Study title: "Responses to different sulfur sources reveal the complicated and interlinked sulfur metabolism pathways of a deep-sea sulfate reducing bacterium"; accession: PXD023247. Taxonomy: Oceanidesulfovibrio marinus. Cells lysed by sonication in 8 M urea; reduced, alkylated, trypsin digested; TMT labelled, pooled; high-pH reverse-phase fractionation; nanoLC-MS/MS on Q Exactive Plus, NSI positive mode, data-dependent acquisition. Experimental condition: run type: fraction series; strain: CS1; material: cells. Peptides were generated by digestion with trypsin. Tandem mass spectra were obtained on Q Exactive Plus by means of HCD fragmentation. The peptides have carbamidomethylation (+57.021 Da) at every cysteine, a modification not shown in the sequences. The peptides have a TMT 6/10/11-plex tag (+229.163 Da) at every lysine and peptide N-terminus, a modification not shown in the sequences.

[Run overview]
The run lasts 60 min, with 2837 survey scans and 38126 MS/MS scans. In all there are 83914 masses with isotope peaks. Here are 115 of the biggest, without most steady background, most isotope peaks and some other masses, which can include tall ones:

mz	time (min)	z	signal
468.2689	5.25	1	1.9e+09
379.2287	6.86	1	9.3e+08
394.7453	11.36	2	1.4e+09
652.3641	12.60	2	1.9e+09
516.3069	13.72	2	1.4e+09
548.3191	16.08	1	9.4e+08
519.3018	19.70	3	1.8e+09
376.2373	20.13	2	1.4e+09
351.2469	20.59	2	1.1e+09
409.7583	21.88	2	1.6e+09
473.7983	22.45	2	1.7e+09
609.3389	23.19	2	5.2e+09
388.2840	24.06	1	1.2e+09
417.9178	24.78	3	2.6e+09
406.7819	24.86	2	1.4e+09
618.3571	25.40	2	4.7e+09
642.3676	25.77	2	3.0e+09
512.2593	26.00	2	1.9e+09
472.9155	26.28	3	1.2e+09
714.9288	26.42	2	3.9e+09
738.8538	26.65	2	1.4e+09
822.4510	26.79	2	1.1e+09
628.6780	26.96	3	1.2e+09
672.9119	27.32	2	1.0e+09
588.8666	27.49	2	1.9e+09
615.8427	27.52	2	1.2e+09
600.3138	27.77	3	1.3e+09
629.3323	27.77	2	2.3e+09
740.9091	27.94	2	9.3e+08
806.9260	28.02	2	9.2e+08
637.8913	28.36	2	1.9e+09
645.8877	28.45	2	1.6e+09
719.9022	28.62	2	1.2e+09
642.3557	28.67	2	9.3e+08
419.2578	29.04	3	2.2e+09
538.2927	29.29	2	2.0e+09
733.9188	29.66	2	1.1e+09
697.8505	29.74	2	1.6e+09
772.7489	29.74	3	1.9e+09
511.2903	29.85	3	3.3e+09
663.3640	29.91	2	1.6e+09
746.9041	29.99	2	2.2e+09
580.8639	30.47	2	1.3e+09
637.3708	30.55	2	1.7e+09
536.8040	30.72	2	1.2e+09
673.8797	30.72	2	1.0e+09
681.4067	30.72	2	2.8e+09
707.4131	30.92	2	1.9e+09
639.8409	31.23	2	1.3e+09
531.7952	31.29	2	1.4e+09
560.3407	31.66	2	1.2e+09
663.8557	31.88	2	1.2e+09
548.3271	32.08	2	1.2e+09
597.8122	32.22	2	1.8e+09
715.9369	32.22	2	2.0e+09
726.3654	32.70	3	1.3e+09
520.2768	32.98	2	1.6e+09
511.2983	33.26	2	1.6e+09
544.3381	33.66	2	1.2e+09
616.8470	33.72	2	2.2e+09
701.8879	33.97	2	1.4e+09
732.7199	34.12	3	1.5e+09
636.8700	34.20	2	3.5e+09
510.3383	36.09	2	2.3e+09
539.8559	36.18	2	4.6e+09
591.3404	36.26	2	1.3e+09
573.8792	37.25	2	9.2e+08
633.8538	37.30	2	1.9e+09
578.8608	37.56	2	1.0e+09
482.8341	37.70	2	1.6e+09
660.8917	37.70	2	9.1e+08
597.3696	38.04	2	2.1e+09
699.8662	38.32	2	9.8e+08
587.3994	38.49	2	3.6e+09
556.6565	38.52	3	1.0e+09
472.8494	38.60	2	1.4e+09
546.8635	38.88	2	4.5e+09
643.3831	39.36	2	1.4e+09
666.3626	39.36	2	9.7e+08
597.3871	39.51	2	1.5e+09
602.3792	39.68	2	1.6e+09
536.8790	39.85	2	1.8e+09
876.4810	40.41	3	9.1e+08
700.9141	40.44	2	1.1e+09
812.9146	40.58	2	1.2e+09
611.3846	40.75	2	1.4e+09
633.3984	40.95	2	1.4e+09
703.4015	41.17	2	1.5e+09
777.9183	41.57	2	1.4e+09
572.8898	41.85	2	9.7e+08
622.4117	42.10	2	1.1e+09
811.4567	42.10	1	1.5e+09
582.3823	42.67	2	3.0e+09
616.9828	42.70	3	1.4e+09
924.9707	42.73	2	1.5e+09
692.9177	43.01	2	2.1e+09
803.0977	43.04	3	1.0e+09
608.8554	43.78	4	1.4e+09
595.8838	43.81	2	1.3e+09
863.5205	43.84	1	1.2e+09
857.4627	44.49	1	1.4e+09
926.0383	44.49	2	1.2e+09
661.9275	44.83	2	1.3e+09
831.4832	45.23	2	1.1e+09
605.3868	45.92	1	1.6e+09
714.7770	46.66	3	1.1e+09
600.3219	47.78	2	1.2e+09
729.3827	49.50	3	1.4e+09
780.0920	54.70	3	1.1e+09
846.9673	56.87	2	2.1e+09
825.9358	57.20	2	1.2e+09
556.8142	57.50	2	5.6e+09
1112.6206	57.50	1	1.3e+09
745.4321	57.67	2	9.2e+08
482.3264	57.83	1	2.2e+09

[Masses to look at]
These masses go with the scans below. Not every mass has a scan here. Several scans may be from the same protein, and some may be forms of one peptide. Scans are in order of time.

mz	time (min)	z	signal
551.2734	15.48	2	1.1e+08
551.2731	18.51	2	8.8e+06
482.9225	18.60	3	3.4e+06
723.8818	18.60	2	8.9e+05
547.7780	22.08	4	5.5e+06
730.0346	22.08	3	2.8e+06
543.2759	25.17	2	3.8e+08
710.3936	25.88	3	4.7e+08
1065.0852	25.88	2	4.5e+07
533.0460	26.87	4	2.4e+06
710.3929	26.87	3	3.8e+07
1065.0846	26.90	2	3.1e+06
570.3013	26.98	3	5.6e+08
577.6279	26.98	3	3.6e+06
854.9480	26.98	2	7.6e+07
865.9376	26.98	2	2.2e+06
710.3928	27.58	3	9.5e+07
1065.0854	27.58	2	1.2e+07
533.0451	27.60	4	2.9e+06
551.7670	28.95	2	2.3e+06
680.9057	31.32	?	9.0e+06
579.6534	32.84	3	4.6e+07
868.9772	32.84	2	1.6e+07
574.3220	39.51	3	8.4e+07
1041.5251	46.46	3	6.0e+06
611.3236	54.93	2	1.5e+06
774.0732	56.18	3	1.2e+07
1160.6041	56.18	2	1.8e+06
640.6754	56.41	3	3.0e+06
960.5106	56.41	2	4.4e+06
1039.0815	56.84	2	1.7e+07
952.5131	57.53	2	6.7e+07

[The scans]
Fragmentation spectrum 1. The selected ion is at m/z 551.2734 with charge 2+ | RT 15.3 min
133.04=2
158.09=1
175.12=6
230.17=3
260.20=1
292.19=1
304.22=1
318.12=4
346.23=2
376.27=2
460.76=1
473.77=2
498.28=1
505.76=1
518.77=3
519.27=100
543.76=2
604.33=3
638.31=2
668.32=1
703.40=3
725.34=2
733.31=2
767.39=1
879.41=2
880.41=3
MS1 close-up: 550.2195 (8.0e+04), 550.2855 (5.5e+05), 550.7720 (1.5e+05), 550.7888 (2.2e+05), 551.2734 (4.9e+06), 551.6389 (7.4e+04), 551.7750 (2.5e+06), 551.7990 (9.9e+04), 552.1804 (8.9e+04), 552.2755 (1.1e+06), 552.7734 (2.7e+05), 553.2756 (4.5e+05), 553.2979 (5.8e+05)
Peaks accounted for:
175.12	y1
638.31	y5
725.34	y6
668.32	b4
767.39	b5
158.09	y1-NH3
318.12	y2-NH3
604.33	b4-CH4SO
703.40	b5-CH4SO
519.27	parent-CH4SO^2
133.04	imm C(cam)
230.17	intact tag
Possible sequences:
1) M(ox)SGFVCR (confidence 90%)
From: Iron-sulfur cluster carrier protein (DQK91_17290, A0A6P1ZEL3)

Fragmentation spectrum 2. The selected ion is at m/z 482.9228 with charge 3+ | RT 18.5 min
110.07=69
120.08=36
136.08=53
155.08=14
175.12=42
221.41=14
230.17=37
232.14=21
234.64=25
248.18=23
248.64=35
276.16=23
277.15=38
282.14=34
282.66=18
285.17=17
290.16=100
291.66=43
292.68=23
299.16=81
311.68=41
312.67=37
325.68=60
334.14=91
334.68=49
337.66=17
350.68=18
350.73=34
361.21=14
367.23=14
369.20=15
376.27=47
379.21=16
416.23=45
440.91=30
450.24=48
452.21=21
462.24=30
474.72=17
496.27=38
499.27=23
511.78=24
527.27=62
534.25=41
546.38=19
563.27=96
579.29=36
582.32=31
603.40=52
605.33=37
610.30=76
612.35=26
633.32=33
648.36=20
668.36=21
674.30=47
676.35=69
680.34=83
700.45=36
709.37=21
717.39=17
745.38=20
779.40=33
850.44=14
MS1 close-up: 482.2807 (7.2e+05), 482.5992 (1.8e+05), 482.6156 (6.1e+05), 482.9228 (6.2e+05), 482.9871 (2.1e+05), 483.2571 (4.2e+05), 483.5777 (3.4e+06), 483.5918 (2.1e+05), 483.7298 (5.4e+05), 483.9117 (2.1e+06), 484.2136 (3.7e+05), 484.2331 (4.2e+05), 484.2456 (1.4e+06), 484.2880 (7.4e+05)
Peaks accounted for:
175.12	y1
232.14	y2
379.21	y3
450.24	y4
579.29	y5
680.34	y6
779.40	y7
850.44	y8
496.27	b2
248.64	b2^2
299.16	b3^2
668.36	b4
334.68	b4^2
290.16	b3-H2O^2
325.68	b4-H2O^2
110.07	imm H
120.08	imm F
230.17	intact tag
Possible sequences:
1) EHTAVTEAFGR (confidence 98%)
From: Iron-sulfur cluster carrier protein (DQK91_17290, A0A6P1ZEL3)

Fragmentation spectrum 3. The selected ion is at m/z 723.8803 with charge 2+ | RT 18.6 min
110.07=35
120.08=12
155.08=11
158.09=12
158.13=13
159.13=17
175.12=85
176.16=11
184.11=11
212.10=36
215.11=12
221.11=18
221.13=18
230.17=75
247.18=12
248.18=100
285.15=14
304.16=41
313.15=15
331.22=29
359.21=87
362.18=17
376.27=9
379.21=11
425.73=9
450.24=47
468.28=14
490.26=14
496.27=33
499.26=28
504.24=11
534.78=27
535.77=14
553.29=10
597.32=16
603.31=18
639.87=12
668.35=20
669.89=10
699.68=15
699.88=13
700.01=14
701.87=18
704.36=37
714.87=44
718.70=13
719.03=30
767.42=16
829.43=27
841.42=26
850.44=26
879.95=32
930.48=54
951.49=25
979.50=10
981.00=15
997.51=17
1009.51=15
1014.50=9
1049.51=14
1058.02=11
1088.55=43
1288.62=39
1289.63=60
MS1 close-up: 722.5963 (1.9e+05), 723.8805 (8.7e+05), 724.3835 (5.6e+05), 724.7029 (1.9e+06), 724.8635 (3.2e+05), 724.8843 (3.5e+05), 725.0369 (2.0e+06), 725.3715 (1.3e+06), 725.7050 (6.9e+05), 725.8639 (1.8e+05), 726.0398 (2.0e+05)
Same neutral mass as scan 2, at another charge and at about the same time. The peaks in common include scan 2's b2, b4, y1, y3, y4 and y8.
Peaks accounted for:
175.12	y1
379.21	y3
450.24	y4
850.44	y8
951.49	y9
1088.55	y10
359.21	b1
496.27	b2
597.32	b3
668.35	b4
767.42	b5
997.51	b7
499.26	b7^2
534.78	b8^2
158.09	y1-NH3
215.11	y2-NH3
362.18	y3-NH3
535.77	y10-H2O^2
979.50	b7-H2O
490.26	b7-H2O^2
331.22	a1
468.28	a2
714.87	parent-H2O^2
110.07	imm H
120.08	imm F
230.17	intact tag
Possible sequences:
1) EHTAVTEAFGR (confidence 99%)
From: Iron-sulfur cluster carrier protein (DQK91_17290, A0A6P1ZEL3)

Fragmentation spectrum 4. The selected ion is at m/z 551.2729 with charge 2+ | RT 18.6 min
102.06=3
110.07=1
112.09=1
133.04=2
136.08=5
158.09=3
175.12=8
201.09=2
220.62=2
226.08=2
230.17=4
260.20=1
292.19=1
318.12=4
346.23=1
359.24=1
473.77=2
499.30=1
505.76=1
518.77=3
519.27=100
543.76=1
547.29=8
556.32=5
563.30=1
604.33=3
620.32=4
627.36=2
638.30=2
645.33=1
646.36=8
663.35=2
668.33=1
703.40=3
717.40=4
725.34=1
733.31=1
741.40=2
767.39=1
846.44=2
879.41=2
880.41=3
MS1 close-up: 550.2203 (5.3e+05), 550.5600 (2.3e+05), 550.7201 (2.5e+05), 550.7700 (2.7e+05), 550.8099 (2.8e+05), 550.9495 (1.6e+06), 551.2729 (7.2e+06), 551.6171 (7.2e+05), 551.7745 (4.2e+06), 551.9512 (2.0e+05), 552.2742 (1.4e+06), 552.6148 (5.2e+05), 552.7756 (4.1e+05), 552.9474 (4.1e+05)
Same precursor as scan 1, but 3 min later. Recurring here: that scan's b4, b5, y1, y5 and y6.
Peaks accounted for:
175.12	y1
638.30	y5
725.34	y6
668.33	b4
767.39	b5
158.09	y1-NH3
318.12	y2-NH3
604.33	b4-CH4SO
703.40	b5-CH4SO
519.27	parent-CH4SO^2
112.09	imm R-NH3
133.04	imm C(cam)
230.17	intact tag
Possible sequences:
1) M(ox)SGFVCR (confidence 90%)
From: Iron-sulfur cluster carrier protein (DQK91_17290, A0A6P1ZEL3)

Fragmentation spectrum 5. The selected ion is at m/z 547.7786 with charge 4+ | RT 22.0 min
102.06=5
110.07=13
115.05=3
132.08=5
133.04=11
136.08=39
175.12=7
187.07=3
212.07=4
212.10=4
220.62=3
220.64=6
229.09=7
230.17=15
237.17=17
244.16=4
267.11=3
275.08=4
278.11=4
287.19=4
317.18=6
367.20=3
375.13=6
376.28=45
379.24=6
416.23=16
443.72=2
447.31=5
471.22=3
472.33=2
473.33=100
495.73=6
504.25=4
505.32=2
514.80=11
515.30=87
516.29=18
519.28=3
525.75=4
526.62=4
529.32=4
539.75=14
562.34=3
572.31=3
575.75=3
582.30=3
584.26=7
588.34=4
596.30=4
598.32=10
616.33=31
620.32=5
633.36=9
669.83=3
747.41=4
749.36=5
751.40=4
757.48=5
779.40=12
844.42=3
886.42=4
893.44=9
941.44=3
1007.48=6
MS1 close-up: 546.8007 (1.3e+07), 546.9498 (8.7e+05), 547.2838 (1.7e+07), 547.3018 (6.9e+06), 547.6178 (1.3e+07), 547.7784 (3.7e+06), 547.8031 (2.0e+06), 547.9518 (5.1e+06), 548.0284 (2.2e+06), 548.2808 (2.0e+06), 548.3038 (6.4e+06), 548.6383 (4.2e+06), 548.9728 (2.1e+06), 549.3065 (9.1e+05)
Peaks accounted for:
376.28	y1
505.32	y2
562.34	y3
941.44	b6
471.22	b6^2
539.75	b7^2
596.30	b8^2
669.83	b9^2
244.16	y2-H2O^2
102.06	imm E
110.07	imm H
133.04	imm C(cam)
230.17	intact tag
Possible sequences:
1) HCGEVEHIFSSGGGEK (confidence 90%)
From: Iron-sulfur cluster carrier protein (DQK91_17290, A0A6P1ZEL3)

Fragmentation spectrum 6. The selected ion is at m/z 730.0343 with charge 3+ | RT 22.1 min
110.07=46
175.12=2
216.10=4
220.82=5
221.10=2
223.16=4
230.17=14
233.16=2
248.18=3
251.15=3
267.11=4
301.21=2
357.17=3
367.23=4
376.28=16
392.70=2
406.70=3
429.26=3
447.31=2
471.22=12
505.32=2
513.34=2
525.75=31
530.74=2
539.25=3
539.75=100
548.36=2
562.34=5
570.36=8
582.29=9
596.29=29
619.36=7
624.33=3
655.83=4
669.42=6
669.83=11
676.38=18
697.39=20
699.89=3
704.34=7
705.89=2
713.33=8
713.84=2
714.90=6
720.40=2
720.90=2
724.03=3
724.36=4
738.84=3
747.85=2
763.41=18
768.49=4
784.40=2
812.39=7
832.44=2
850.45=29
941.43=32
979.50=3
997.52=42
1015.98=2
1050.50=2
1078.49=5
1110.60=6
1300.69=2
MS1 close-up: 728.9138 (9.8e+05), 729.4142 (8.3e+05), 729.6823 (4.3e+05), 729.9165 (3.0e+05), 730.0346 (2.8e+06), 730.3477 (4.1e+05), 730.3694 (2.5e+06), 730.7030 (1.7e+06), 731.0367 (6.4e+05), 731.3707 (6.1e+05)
Same neutral mass as scan 5, at another charge and at about the same time. Shared peaks include scan 5's b6, b6^2, b7^2, b8^2, b9^2, y1, y2 and y3.
Peaks accounted for:
376.28	y1
505.32	y2
562.34	y3
619.36	y4
676.38	y5
763.41	y6
850.45	y7
997.52	y8
1110.60	y9
624.33	y10^2
367.23	b1
713.33	b4
357.17	b4^2
812.39	b5
406.70	b5^2
941.43	b6
471.22	b6^2
1078.49	b7
539.75	b7^2
596.29	b8^2
669.83	b9^2
832.44	y7-H2O
979.50	y8-H2O
530.74	b7-H2O^2
704.34	b10-H2O^2
747.85	b11-H2O^2
784.40	a5
1050.50	a7
724.03	parent-H2O^3
724.36	parent-NH3^3
223.16	HI-CO internal
251.15	HI internal
267.11	EH internal
110.07	imm H
230.17	intact tag
Possible sequences:
1) HCGEVEHIFSSGGGEK (confidence 99%)
From: Iron-sulfur cluster carrier protein (DQK91_17290, A0A6P1ZEL3)

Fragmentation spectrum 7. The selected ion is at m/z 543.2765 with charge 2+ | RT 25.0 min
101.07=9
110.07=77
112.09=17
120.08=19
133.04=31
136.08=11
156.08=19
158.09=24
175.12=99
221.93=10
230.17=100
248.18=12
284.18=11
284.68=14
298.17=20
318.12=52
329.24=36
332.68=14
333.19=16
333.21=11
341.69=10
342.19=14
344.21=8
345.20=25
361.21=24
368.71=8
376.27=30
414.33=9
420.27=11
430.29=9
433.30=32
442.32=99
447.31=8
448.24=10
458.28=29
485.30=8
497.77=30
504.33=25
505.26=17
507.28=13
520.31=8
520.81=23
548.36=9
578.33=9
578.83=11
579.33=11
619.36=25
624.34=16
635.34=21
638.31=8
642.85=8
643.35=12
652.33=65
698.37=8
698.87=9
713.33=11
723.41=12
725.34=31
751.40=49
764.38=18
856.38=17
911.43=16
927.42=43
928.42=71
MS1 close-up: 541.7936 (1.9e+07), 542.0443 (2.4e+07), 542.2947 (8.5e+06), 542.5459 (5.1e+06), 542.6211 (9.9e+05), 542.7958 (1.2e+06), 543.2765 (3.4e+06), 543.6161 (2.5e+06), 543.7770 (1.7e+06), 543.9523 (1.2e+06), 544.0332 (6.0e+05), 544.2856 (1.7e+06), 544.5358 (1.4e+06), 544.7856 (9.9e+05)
Compared with scan 4, this peptide measures about 15.99 Da lighter. Recurring here: scan 4's y1, y5 and y6. Moved by the same mass: scan 4's b4 to 652.33, b5 to 751.40.
Peaks accounted for:
175.12	y1
638.31	y5
725.34	y6
361.21	b1
448.24	b2
505.26	b3
652.33	b4
751.40	b5
911.43	b6
158.09	y1-NH3
318.12	y2-NH3
333.21	a1
624.34	a4
723.41	a5
112.09	imm R-NH3
120.08	imm F
133.04	imm C(cam)
230.17	intact tag
Possible sequences:
1) MSGFVCR (confidence 98%)
From: Iron-sulfur cluster carrier protein (DQK91_17290, A0A6P1ZEL3)

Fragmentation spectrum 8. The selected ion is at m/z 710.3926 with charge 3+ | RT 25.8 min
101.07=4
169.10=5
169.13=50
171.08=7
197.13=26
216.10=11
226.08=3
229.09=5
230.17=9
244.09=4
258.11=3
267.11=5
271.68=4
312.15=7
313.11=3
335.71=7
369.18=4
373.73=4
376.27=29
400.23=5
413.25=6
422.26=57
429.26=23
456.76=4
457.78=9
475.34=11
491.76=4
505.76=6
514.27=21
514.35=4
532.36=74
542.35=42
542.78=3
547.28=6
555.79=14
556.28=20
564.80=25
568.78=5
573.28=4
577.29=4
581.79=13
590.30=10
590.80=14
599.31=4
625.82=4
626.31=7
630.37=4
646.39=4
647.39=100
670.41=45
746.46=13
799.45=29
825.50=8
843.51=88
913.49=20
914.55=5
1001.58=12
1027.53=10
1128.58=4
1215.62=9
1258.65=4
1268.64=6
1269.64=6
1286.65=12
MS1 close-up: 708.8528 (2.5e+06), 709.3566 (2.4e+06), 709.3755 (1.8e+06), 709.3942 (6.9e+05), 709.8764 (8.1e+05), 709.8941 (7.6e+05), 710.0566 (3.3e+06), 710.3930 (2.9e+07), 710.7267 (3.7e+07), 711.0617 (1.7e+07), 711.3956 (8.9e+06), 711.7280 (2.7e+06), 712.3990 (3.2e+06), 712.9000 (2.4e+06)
Peaks accounted for:
376.27	y1
475.34	y2
532.36	y3
647.39	y4
746.46	y5
373.73	y5^2
843.51	y6
422.26	y6^2
914.55	y7
457.78	y7^2
1001.58	y8
429.26	b3
542.35	b4
670.41	b5
799.45	b6
913.49	b7
1027.53	b8
1128.58	b9
1215.62	b10
1286.65	b11
514.35	y3-H2O
630.37	y4-NH3
1268.64	b11-H2O
1258.65	a11
169.10	AP internal
169.13	PV-CO internal
197.13	PV internal
216.10	NT internal
226.08	EN-H2O internal
229.09	NN internal
244.09	EN internal
258.11	QE internal
312.15	PVN(deam) internal
369.18	PVN(deam)G internal
101.07	imm Q
230.17	intact tag
1269.64	b11-H2O 13C
Possible sequences:
1) AGALQENNTSAPVN(deam)GVK (confidence 99%)
From: Iron-sulfur cluster carrier protein (DQK91_17290, A0A6P1ZEL3)

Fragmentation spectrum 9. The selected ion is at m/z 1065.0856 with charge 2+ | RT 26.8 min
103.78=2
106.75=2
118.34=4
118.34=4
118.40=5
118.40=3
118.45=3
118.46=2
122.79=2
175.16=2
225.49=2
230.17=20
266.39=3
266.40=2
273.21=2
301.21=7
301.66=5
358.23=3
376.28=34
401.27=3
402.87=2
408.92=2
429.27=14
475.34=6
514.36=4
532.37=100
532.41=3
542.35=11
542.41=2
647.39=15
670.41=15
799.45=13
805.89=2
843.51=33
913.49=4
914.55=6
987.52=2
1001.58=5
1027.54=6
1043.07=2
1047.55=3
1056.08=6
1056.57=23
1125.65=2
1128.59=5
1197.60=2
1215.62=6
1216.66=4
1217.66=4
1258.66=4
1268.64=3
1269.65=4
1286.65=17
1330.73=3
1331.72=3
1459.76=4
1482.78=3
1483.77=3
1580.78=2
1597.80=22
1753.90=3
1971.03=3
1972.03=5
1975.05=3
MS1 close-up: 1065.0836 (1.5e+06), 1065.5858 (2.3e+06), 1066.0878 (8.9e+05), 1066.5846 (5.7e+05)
Same neutral mass as scan 8, in a different charge state. Recurring here: scan 8's b11, y1, y2, y3, y4, y6, y7 and y8.
Peaks accounted for:
376.28	y1
475.34	y2
532.37	y3
647.39	y4
843.51	y6
914.55	y7
1001.58	y8
1330.73	y11
1459.76	y12
301.21	b1
358.23	b2
429.27	b3
542.35	b4
670.41	b5
799.45	b6
913.49	b7
1027.54	b8
1128.59	b9
1215.62	b10
1286.65	b11
1482.78	b13
1597.80	b14
1753.90	b16
514.36	y3-H2O
1197.60	b10-H2O
1268.64	b11-H2O
1580.78	b14-NH3
273.21	a1
401.27	a3
1258.66	a11
1056.08	parent-H2O^2
1056.57	parent-NH3^2
230.17	intact tag
1269.65	b11-H2O 13C
1331.72	y11 13C
1483.77	b13 13C
Possible sequences:
1) AGALQENNTSAPVN(deam)GVK (confidence 99%)
From: Iron-sulfur cluster carrier protein (DQK91_17290, A0A6P1ZEL3)

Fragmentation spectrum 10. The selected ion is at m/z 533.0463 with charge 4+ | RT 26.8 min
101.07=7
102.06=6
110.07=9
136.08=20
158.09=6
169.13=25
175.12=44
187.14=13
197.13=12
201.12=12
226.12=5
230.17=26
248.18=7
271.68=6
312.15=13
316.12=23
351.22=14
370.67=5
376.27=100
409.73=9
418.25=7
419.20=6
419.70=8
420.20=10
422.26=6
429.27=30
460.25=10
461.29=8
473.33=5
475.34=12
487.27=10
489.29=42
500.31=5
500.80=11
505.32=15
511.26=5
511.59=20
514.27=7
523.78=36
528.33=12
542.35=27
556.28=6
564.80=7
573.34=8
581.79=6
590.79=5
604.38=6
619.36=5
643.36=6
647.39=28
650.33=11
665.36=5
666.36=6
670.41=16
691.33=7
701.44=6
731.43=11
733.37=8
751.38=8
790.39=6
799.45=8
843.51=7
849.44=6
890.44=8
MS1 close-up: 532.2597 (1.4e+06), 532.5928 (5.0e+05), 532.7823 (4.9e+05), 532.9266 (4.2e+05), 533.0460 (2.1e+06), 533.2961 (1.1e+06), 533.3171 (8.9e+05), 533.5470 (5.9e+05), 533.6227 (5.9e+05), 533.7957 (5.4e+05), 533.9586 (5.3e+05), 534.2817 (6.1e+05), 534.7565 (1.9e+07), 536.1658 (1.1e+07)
Same neutral mass as scan 8, in a different charge state. Shared peaks include scan 8's b4, b5, b6, y1, y2, y4, y6 and y6^2.
Peaks accounted for:
376.27	y1
475.34	y2
647.39	y4
843.51	y6
422.26	y6^2
429.27	b3
542.35	b4
670.41	b5
799.45	b6
312.15	PVN(deam) internal
101.07	imm Q
102.06	imm E
230.17	intact tag
Possible sequences:
1) AGALQENNTSAPVN(deam)GVK (confidence 95%)
From: Iron-sulfur cluster carrier protein (DQK91_17290, A0A6P1ZEL3)

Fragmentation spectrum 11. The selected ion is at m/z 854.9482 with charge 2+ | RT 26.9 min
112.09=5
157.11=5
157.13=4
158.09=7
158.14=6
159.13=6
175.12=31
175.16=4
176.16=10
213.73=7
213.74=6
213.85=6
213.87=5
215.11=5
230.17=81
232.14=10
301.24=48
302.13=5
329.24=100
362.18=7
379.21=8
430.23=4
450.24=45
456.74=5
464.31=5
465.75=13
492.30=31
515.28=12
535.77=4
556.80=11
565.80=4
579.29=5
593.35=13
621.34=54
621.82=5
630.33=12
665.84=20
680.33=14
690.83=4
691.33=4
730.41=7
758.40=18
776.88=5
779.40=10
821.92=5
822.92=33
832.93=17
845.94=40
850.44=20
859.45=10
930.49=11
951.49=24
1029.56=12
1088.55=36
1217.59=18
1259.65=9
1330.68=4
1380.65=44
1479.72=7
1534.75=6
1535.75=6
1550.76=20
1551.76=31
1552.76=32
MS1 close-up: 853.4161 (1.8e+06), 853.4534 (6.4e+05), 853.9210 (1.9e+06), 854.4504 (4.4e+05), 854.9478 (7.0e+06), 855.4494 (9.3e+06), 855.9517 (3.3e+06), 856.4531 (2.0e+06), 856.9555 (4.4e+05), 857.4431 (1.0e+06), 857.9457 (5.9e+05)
Relative to scan 2, the neutral mass is about 262.14 Da heavier. Recurring here: scan 2's y1, y2, y3, y4, y5, y6, y7 and y8. Shifted by that mass, divided by the ion's charge: that scan's b2 to 758.40 (b4 here), b4 to 930.49 (b6 here), b4^2 to 465.75 (b6^2 here).
Peaks accounted for:
175.12	y1
232.14	y2
379.21	y3
450.24	y4
579.29	y5
680.33	y6
779.40	y7
850.44	y8
951.49	y9
1088.55	y10
1217.59	y11
1380.65	y12
690.83	y12^2
329.24	b1
492.30	b2
621.34	b3
758.40	b4
859.45	b5
930.49	b6
465.75	b6^2
1029.56	b7
515.28	b7^2
565.80	b8^2
1259.65	b9
630.33	b9^2
1330.68	b10
665.84	b10^2
157.11	y1-H2O
158.09	y1-NH3
215.11	y2-NH3
362.18	y3-NH3
535.77	y10-H2O^2
456.74	b6-H2O^2
556.80	b8-H2O^2
301.24	a1
464.31	a2
593.35	a3
730.41	a4
845.94	parent-H2O^2
302.13	TEA internal
112.09	imm R-NH3
230.17	intact tag
691.33	y12^2 13C
Possible sequences:
1) VYEHTAVTEAFGR (confidence 99%)
From: Iron-sulfur cluster carrier protein (DQK91_17290, A0A6P1ZEL3)

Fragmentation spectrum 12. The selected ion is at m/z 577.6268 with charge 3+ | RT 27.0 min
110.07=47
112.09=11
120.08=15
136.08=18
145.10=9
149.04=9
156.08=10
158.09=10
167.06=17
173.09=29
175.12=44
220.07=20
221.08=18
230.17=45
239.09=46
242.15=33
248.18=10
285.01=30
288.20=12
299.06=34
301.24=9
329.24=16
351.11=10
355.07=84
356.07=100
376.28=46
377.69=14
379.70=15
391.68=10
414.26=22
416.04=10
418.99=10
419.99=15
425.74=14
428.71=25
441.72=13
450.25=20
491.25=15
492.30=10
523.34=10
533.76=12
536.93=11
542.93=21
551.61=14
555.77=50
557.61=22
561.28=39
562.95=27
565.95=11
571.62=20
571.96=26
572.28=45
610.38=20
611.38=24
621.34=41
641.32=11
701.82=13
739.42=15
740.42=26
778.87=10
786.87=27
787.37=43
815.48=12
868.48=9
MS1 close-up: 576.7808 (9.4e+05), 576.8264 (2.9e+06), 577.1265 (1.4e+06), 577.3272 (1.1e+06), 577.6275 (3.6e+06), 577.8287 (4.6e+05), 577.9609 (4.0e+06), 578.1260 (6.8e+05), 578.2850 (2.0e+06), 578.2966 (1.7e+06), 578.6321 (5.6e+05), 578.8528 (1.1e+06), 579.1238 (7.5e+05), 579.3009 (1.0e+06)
Against scan 11, this peptide measures about 21.98 Da heavier. The peaks in common include scan 11's b1, b2, b3, y1 and y4. Shifted by that mass, divided by the ion's charge: that scan's b9^2 to 641.32, y12^2 to 701.82.
Peaks accounted for:
175.12	y1
450.25	y4
555.77	y10^2
701.82	y12^2
329.24	b1
492.30	b2
621.34	b3
379.70	b4^2
641.32	b9^2
778.87	b12^2
158.09	y1-NH3
301.24	a1
571.62	parent-H2O^3
571.96	parent-NH3^3
110.07	imm H
112.09	imm R-NH3
120.08	imm F
136.08	imm Y
230.17	intact tag
Possible sequences:
1) VYEHTAVTEAFGR + a sodium ion in place of a proton (+21.982 Da) (site open) (confidence 90%)
From: Iron-sulfur cluster carrier protein (DQK91_17290, A0A6P1ZEL3)

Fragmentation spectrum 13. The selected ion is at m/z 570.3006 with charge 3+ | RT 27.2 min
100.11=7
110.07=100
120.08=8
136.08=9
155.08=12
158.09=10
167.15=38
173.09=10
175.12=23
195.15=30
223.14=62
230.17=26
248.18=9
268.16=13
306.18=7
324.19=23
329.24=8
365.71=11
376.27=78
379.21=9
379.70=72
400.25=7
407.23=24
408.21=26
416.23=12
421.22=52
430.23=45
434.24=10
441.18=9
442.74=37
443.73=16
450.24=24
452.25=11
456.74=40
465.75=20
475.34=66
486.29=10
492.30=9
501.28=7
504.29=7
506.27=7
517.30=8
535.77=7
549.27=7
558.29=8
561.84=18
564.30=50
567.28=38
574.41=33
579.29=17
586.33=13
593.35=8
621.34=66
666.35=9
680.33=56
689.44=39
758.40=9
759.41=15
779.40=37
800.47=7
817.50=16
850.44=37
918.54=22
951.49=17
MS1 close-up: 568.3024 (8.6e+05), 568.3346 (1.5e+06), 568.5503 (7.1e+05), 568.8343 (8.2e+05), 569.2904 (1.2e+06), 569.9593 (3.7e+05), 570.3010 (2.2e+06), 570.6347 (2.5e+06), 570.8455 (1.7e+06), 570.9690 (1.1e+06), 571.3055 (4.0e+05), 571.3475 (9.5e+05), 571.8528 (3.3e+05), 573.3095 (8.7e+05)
Same neutral mass as scan 11, at another charge and at about the same time. The peaks in common include that scan's y1, y3, y4, y5, y6, y7, y8 and y9.
Peaks accounted for:
175.12	y1
379.21	y3
450.24	y4
579.29	y5
680.33	y6
779.40	y7
850.44	y8
951.49	y9
329.24	b1
492.30	b2
621.34	b3
758.40	b4
379.70	b4^2
430.23	b5^2
465.75	b6^2
158.09	y1-NH3
535.77	y10-H2O^2
421.22	b5-H2O^2
456.74	b6-H2O^2
506.27	b7-H2O^2
593.35	a3
564.30	parent-H2O^3
155.08	TA-H2O internal
173.09	TA internal
110.07	imm H
120.08	imm F
136.08	imm Y
230.17	intact tag
Possible sequences:
1) VYEHTAVTEAFGR (confidence 99%)
From: Iron-sulfur cluster carrier protein (DQK91_17290, A0A6P1ZEL3)

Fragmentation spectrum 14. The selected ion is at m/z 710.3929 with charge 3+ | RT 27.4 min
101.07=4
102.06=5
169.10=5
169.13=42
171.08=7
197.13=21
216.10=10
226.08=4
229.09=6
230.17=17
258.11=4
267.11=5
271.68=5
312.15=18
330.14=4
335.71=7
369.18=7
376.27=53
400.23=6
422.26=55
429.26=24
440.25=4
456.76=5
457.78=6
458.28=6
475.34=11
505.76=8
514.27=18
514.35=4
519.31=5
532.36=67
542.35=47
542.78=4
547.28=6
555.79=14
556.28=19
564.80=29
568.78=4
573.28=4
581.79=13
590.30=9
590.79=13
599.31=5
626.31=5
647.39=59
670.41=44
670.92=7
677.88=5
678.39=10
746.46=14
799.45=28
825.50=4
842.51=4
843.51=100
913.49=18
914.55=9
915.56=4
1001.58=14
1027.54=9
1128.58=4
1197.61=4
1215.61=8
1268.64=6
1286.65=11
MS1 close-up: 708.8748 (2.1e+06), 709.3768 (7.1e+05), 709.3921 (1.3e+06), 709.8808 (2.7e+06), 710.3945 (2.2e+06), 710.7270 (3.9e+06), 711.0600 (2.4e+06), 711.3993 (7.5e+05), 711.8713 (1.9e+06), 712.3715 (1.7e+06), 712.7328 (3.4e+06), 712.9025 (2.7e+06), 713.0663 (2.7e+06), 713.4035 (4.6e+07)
The same neutral mass as scan 9, in a different charge state. Recurring here: that scan's b11, y1, y2, y3, y4, y6, y7 and y8.
Peaks accounted for:
376.27	y1
475.34	y2
532.36	y3
647.39	y4
746.46	y5
843.51	y6
422.26	y6^2
914.55	y7
457.78	y7^2
1001.58	y8
429.26	b3
542.35	b4
670.41	b5
799.45	b6
913.49	b7
1027.54	b8
1128.58	b9
1215.61	b10
1286.65	b11
514.35	y3-H2O
1197.61	b10-H2O
1268.64	b11-H2O
169.10	AP internal
169.13	PV-CO internal
197.13	PV internal
216.10	NT internal
229.09	NN internal
258.11	QE internal
312.15	PVN(deam) internal
330.14	NNT internal
369.18	PVN(deam)G internal
101.07	imm Q
102.06	imm E
230.17	intact tag
458.28	y7^2 13C
Possible sequences:
1) AGALQENNTSAPVN(deam)GVK (confidence 99%)
From: Iron-sulfur cluster carrier protein (DQK91_17290, A0A6P1ZEL3)

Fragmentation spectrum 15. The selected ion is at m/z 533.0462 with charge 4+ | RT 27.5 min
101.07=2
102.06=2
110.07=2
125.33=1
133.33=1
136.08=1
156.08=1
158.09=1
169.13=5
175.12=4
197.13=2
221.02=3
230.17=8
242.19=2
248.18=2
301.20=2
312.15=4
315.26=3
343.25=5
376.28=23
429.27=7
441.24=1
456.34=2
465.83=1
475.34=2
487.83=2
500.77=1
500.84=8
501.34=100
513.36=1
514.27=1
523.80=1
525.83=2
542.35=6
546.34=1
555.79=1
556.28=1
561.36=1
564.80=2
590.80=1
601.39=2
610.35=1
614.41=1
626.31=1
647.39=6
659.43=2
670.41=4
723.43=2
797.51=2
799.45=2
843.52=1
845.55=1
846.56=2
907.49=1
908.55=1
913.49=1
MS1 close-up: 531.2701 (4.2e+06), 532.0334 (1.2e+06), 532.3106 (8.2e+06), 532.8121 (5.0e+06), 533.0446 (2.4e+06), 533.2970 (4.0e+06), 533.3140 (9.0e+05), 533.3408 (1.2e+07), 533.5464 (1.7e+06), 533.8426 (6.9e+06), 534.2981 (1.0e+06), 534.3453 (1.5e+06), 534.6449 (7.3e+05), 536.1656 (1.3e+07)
The same neutral mass as scan 8, at another charge, but 2 min later. Recurring here: scan 8's b4, b5, b6, b7, y1, y2, y4 and y6.
Peaks accounted for:
376.28	y1
475.34	y2
647.39	y4
843.52	y6
429.27	b3
542.35	b4
670.41	b5
799.45	b6
913.49	b7
312.15	PVN(deam) internal
101.07	imm Q
102.06	imm E
230.17	intact tag
Possible sequences:
1) AGALQENNTSAPVN(deam)GVK (confidence 95%)
From: Iron-sulfur cluster carrier protein (DQK91_17290, A0A6P1ZEL3)

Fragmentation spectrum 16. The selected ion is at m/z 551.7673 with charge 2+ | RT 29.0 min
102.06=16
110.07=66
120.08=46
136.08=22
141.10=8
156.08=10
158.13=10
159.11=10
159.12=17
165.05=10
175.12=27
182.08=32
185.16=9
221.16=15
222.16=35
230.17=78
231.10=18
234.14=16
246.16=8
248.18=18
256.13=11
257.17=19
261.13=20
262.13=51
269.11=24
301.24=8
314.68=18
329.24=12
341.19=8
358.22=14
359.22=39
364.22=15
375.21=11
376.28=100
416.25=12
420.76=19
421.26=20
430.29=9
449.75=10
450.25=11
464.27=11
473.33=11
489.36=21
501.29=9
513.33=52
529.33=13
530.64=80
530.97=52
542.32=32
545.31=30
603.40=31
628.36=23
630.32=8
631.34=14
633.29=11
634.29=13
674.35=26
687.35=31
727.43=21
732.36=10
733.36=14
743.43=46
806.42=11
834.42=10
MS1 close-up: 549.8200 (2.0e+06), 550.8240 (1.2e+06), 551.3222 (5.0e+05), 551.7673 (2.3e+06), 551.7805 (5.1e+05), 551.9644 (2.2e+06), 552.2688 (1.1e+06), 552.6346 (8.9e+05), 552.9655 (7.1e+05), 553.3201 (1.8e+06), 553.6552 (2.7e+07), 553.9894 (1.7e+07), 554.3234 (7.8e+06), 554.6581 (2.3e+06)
Peaks accounted for:
182.08	y1
269.11	y2
501.29	b3
630.32	b4
687.35	b5
834.42	b6
806.42	a6
102.06	imm E
120.08	imm F
136.08	imm Y
230.17	intact tag
Possible sequences:
1) AAEEGFSY (confidence 65%)
2) anything else (confidence 35%)
From: Iron-sulfur cluster carrier protein (DQK91_17290, A0A6P1ZEL3), if the peptide is right

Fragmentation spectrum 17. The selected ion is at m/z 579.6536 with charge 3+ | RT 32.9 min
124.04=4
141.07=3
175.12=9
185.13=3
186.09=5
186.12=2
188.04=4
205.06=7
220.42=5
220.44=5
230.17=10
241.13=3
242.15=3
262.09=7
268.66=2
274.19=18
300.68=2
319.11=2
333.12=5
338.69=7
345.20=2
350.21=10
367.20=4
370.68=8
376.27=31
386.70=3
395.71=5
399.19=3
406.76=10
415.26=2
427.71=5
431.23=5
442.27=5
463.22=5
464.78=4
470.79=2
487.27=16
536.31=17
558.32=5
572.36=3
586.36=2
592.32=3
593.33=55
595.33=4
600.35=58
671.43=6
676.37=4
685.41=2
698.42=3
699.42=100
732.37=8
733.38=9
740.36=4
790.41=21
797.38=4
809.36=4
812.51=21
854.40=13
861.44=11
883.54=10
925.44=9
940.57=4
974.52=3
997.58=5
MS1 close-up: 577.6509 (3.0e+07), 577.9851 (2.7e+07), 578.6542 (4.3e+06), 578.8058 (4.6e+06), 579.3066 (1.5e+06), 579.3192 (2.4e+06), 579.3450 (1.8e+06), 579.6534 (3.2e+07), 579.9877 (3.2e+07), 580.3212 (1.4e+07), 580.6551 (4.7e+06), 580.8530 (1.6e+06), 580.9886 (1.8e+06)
Peaks accounted for:
376.27	y1
536.31	y2
268.66	y2^2
593.33	y3
740.36	y4
370.68	y4^2
797.38	y5
399.19	y5^2
854.40	y6
427.71	y6^2
925.44	y7
463.22	y7^2
487.27	b3
600.35	b4
699.42	b5
812.51	b6
883.54	b7
940.57	b8
997.58	b9
676.37	y4-CH4SO
338.69	y4-CH4SO^2
733.38	y5-CH4SO
367.20	y5-CH4SO^2
790.41	y6-CH4SO
395.71	y6-CH4SO^2
861.44	y7-CH4SO
431.23	y7-CH4SO^2
974.52	y8-CH4SO
572.36	a4
671.43	a5
558.32	parent-CH4SO^3
185.13	IA internal
186.09	AGG internal
205.06	GM(ox) internal
242.15	IAG internal
262.09	GGM(ox) internal
319.11	GGM(ox)G internal
333.12	AGGM(ox) internal
230.17	intact tag
Possible sequences:
1) GAELVIAGGM(ox)GCK (confidence 99%)
From: Iron-sulfur cluster carrier protein (DQK91_17290, A0A6P1ZEL3)

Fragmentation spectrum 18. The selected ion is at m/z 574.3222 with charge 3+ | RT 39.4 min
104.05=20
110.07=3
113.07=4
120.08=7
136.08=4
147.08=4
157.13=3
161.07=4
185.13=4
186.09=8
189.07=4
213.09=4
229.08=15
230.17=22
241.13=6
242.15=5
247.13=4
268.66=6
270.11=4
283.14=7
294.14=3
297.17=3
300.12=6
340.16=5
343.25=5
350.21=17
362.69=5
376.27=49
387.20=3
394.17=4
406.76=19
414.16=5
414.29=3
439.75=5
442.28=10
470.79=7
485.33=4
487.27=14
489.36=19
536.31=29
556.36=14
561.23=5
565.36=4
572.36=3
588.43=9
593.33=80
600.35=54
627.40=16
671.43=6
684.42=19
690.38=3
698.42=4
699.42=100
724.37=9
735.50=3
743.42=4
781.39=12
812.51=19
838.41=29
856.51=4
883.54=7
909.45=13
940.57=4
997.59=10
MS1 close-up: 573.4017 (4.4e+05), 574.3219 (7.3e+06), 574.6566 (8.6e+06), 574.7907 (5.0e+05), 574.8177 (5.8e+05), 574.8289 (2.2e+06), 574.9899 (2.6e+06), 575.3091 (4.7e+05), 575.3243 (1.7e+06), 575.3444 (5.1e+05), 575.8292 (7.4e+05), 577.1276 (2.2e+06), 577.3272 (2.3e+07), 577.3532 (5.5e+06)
Against scan 17, the neutral mass is about 15.99 Da lighter. The peaks in common include that scan's b6, b7, b8, b9, y1, y2, y2^2 and y3. Moved by the same mass, divided by the ion's charge: that scan's y4 to 724.37, y4^2 to 362.69, y5 to 781.39, y6 to 838.41, y7 to 909.45.
Peaks accounted for:
376.27	y1
536.31	y2
268.66	y2^2
593.33	y3
297.17	y3^2
724.37	y4
362.69	y4^2
781.39	y5
838.41	y6
909.45	y7
487.27	b3
600.35	b4
699.42	b5
812.51	b6
883.54	b7
940.57	b8
997.59	b9
572.36	a4
671.43	a5
157.13	IA-CO internal
161.07	GM-CO internal
185.13	IA internal
186.09	AGG internal
189.07	GM internal
242.15	IAG internal
104.05	imm M
230.17	intact tag
Possible sequences:
1) GAELVIAGGMGCK (confidence 99%)
From: Iron-sulfur cluster carrier protein (DQK91_17290, A0A6P1ZEL3)

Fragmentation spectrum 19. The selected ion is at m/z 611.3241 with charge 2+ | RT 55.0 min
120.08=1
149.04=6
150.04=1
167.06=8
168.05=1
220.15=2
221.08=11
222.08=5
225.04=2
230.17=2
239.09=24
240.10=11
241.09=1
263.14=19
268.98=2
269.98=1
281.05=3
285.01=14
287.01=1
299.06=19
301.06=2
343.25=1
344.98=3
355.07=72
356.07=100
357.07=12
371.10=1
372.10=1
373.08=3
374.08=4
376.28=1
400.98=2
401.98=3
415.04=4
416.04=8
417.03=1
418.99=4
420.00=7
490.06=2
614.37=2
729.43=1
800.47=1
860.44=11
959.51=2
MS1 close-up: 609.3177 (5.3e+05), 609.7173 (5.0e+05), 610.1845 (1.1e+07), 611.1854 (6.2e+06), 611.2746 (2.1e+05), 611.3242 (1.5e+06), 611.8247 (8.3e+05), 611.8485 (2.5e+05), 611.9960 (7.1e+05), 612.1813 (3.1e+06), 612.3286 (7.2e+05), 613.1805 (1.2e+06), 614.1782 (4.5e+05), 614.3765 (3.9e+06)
Peaks accounted for:
263.14	y2
343.25	b1
614.37	b4
860.44	b6
959.51	b7
120.08	imm F
230.17	intact tag
Possible sequences:
1) LAAEMDVPF (confidence 55%)
2) anything else (confidence 45%)
From: Iron-sulfur cluster carrier protein (DQK91_17290, A0A6P1ZEL3), if the peptide is right

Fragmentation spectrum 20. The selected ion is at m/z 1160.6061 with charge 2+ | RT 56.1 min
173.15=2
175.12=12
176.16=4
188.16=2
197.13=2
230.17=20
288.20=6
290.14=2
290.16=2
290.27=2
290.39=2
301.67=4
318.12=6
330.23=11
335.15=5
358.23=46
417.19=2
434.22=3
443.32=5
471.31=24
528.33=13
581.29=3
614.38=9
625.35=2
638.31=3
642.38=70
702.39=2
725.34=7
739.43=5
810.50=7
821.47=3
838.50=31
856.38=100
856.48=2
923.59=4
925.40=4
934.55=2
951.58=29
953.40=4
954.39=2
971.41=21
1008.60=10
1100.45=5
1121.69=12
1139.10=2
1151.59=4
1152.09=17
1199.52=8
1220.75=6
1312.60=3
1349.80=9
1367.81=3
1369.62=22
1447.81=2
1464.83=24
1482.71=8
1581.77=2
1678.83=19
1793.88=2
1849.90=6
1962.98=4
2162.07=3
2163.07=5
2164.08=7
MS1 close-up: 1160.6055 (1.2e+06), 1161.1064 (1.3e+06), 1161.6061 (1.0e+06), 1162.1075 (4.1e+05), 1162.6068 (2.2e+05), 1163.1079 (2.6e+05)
Compared with scan 7, the neutral mass is about 1234.66 Da heavier. The peaks in common include that scan's y1, y5 and y6.
Peaks accounted for:
175.12	y1
335.15	y2
434.22	y3
581.29	y4
638.31	y5
725.34	y6
856.38	y7
971.41	y8
1100.45	y9
1199.52	y10
1312.60	y11
1369.62	y12
1482.71	y13
1581.77	y14
1678.83	y15
1849.90	y17
1962.98	y18
358.23	b1
471.31	b2
528.33	b3
642.38	b4
739.43	b5
838.50	b6
951.58	b7
1008.60	b8
1121.69	b9
1220.75	b10
1349.80	b11
1464.83	b12
318.12	y2-NH3
417.19	y3-NH3
953.40	y8-H2O
954.39	y8-NH3
625.35	b4-NH3
821.47	b6-NH3
934.55	b7-NH3
330.23	a1
443.32	a2
614.38	a4
810.50	a6
923.59	a7
1151.59	parent-H2O^2
1152.09	parent-NH3^2
197.13	PV internal
230.17	intact tag
Possible sequences:
1) QLGNPVIGIVEN(deam)MSGFVCR (confidence 99%)
From: Iron-sulfur cluster carrier protein (DQK91_17290, A0A6P1ZEL3)

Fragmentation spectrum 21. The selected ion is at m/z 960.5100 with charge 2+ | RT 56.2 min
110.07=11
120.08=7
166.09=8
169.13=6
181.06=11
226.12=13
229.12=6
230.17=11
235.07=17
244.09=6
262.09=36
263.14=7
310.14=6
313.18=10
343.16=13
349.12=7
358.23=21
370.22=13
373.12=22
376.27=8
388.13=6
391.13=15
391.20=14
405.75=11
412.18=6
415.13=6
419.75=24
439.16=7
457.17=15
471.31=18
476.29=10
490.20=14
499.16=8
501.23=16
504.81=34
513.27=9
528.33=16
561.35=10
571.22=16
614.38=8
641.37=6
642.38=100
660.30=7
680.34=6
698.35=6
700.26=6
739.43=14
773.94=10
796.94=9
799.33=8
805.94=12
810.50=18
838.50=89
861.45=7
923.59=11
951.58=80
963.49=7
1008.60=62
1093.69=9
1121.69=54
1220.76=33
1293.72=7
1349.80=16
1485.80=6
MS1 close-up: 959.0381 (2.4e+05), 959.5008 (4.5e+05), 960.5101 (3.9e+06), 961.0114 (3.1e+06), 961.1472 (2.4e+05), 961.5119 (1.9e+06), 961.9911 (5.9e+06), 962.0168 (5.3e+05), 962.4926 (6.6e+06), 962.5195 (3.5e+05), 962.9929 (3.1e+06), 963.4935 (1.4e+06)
Against scan 20, this peptide measures about 400.19 Da lighter. Recurring here: scan 20's b4, b5, b6, b7, b8, b9, b10 and b11. Shifted by that mass: scan 20's y8 to 571.22 (y5 here), y9 to 700.26 (y6 here), y10 to 799.33 (y7 here).
Peaks accounted for:
166.09	y1
310.14	y3
457.17	y4
571.22	y5
700.26	y6
799.33	y7
358.23	b1
471.31	b2
528.33	b3
642.38	b4
739.43	b5
838.50	b6
951.58	b7
1008.60	b8
1121.69	b9
1220.76	b10
1349.80	b11
439.16	y4-H2O
614.38	a4
810.50	a6
923.59	a7
1093.69	a9
229.12	VE internal
235.07	M(ox)S internal
244.09	EN internal
262.09	NM(ox) internal
343.16	VEN internal
349.12	NM(ox)S internal
373.12	ENM(ox)-H2O internal
391.13	ENM(ox) internal
490.20	VENM(ox) internal
120.08	imm F
230.17	intact tag
Possible sequences:
1) QLGNPVIGIVENM(ox)SGF (confidence 99%)
From: Iron-sulfur cluster carrier protein (DQK91_17290, A0A6P1ZEL3)

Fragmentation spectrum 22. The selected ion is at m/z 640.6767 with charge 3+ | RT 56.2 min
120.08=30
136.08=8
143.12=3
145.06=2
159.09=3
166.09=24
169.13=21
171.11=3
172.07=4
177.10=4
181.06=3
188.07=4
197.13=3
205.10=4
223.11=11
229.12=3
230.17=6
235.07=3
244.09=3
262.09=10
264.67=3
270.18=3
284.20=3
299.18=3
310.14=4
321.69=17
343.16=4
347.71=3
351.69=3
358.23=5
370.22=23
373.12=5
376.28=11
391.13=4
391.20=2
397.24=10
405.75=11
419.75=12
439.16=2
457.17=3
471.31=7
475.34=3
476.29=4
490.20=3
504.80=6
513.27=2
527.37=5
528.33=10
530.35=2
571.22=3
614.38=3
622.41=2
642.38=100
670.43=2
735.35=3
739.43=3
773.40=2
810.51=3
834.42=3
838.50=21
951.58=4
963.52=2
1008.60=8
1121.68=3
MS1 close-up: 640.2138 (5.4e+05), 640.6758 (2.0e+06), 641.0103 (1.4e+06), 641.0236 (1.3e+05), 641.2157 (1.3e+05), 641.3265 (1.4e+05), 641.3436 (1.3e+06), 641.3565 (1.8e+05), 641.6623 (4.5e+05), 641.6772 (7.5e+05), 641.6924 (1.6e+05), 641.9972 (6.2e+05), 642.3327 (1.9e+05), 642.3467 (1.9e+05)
Same neutral mass as scan 21, at another charge and at about the same time. Shared peaks include that scan's b6, b7, b8, b9, y1, y3, y4 and y5.
Peaks accounted for:
166.09	y1
223.11	y2
310.14	y3
457.17	y4
571.22	y5
358.23	b1
471.31	b2
528.33	b3
642.38	b4
739.43	b5
838.50	b6
951.58	b7
1008.60	b8
1121.68	b9
205.10	y2-H2O
439.16	y4-H2O
614.38	a4
810.51	a6
143.12	LG-CO internal
145.06	SG internal
169.13	PV-CO internal
171.11	LG internal
172.07	GN internal
197.13	PV internal
229.12	VE internal
235.07	M(ox)S internal
244.09	EN internal
262.09	NM(ox) internal
270.18	VIG internal
284.20	IGI internal
343.16	VEN internal
373.12	ENM(ox)-H2O internal
391.13	ENM(ox) internal
490.20	VENM(ox) internal
120.08	imm F
230.17	intact tag
Possible sequences:
1) QLGNPVIGIVENM(ox)SGF (confidence 99%)
From: Iron-sulfur cluster carrier protein (DQK91_17290, A0A6P1ZEL3)

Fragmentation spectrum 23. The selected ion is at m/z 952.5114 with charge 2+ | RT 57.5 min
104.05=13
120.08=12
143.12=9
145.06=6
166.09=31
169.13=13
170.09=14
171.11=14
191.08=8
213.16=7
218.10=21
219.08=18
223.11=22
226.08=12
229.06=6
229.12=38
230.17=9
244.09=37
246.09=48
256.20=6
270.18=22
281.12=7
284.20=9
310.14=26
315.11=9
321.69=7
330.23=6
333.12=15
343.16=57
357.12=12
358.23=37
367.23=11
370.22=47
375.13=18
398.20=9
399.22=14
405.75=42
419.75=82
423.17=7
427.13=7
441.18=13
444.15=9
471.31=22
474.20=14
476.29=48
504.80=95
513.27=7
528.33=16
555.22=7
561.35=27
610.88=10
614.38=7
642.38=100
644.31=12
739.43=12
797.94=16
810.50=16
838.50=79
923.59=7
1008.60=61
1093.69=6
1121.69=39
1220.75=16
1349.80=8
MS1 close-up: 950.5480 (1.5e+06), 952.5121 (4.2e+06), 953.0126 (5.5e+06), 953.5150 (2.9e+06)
Compared with scan 21, the neutral mass is about 16.00 Da lighter. Shared peaks include scan 21's b5, b6, b8, b9, b10, b11, y1 and y3. Shifted by that mass: that scan's y4 to 441.18, y5 to 555.22.
Peaks accounted for:
166.09	y1
223.11	y2
310.14	y3
441.18	y4
555.22	y5
358.23	b1
471.31	b2
528.33	b3
642.38	b4
739.43	b5
838.50	b6
1008.60	b8
1121.69	b9
1220.75	b10
1349.80	b11
423.17	y4-H2O
330.23	a1
614.38	a4
810.50	a6
1093.69	a9
270.18	VIG internal
284.20	IGI internal
315.11	NMS-H2O internal
333.12	NMS internal
343.16	VEN internal
357.12	ENM-H2O internal
367.23	PVIG internal
375.13	ENM internal
399.22	GIVE internal
474.20	VENM internal
104.05	imm M
120.08	imm F
230.17	intact tag
Possible sequences:
1) QLGNPVIGIVENMSGF (confidence 99%)
From: Iron-sulfur cluster carrier protein (DQK91_17290, A0A6P1ZEL3)

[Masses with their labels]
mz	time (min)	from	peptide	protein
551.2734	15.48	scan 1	M(ox)SGFVCR	Iron-sulfur cluster carrier protein (A0A6P1ZEL3)
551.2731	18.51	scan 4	M(ox)SGFVCR	Iron-sulfur cluster carrier protein (A0A6P1ZEL3)
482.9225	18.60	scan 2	EHTAVTEAFGR	Iron-sulfur cluster carrier protein (A0A6P1ZEL3)
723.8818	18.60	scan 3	EHTAVTEAFGR	Iron-sulfur cluster carrier protein (A0A6P1ZEL3)
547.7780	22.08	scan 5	HCGEVEHIFSSGGGEK	Iron-sulfur cluster carrier protein (A0A6P1ZEL3)
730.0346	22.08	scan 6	HCGEVEHIFSSGGGEK	Iron-sulfur cluster carrier protein (A0A6P1ZEL3)
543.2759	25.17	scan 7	MSGFVCR	Iron-sulfur cluster carrier protein (A0A6P1ZEL3)
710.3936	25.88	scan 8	AGALQENNTSAPVN(deam)GVK	Iron-sulfur cluster carrier protein (A0A6P1ZEL3)
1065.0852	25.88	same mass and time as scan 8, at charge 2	AGALQENNTSAPVN(deam)GVK	Iron-sulfur cluster carrier protein (A0A6P1ZEL3)
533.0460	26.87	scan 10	AGALQENNTSAPVN(deam)GVK	Iron-sulfur cluster carrier protein (A0A6P1ZEL3)
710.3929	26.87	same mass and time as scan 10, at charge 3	AGALQENNTSAPVN(deam)GVK	Iron-sulfur cluster carrier protein (A0A6P1ZEL3)
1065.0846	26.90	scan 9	AGALQENNTSAPVN(deam)GVK	Iron-sulfur cluster carrier protein (A0A6P1ZEL3)
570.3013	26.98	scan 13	VYEHTAVTEAFGR	Iron-sulfur cluster carrier protein (A0A6P1ZEL3)
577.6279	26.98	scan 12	VYEHTAVTEAFGR and a sodium ion in place of a proton (+21.982 Da), position not fixed by the fragments	Iron-sulfur cluster carrier protein (A0A6P1ZEL3)
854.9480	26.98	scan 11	VYEHTAVTEAFGR	Iron-sulfur cluster carrier protein (A0A6P1ZEL3)
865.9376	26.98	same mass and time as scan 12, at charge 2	VYEHTAVTEAFGR plus a sodium ion in place of a proton (+21.982 Da), site not determined	Iron-sulfur cluster carrier protein (A0A6P1ZEL3)
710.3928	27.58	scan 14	AGALQENNTSAPVN(deam)GVK	Iron-sulfur cluster carrier protein (A0A6P1ZEL3)
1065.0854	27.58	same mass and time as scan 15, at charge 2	AGALQENNTSAPVN(deam)GVK	Iron-sulfur cluster carrier protein (A0A6P1ZEL3)
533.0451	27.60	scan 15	AGALQENNTSAPVN(deam)GVK	Iron-sulfur cluster carrier protein (A0A6P1ZEL3)
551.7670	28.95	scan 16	AAEEGFSY (uncertain)	Iron-sulfur cluster carrier protein (A0A6P1ZEL3), if the peptide is right
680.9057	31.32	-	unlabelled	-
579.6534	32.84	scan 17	GAELVIAGGM(ox)GCK	Iron-sulfur cluster carrier protein (A0A6P1ZEL3)
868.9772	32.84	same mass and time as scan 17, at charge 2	GAELVIAGGM(ox)GCK	Iron-sulfur cluster carrier protein (A0A6P1ZEL3)
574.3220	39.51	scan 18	GAELVIAGGMGCK	Iron-sulfur cluster carrier protein (A0A6P1ZEL3)
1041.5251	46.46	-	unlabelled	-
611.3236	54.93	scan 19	LAAEMDVPF (uncertain)	Iron-sulfur cluster carrier protein (A0A6P1ZEL3), if the peptide is right
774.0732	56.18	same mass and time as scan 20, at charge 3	QLGNPVIGIVEN(deam)MSGFVCR	Iron-sulfur cluster carrier protein (A0A6P1ZEL3)
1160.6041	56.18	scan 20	QLGNPVIGIVEN(deam)MSGFVCR	Iron-sulfur cluster carrier protein (A0A6P1ZEL3)
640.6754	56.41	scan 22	QLGNPVIGIVENM(ox)SGF	Iron-sulfur cluster carrier protein (A0A6P1ZEL3)
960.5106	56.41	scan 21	QLGNPVIGIVENM(ox)SGF	Iron-sulfur cluster carrier protein (A0A6P1ZEL3)
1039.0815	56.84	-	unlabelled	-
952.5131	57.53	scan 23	QLGNPVIGIVENMSGF	Iron-sulfur cluster carrier protein (A0A6P1ZEL3)

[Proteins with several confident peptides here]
- Scans 1, 2, 3, 4, 5, 6, 7, 8, 9, 10, 11, 12, 13, 14, 15, 17, 18, 20, 21, 22 and 23: 8 peptides of Iron-sulfur cluster carrier protein (DQK91_17290, A0A6P1ZEL3). These scans cover residues 198-232, 264-276, 285-301 and 358-370 of its 412 residues. Scans 16 and 19 may belong here too.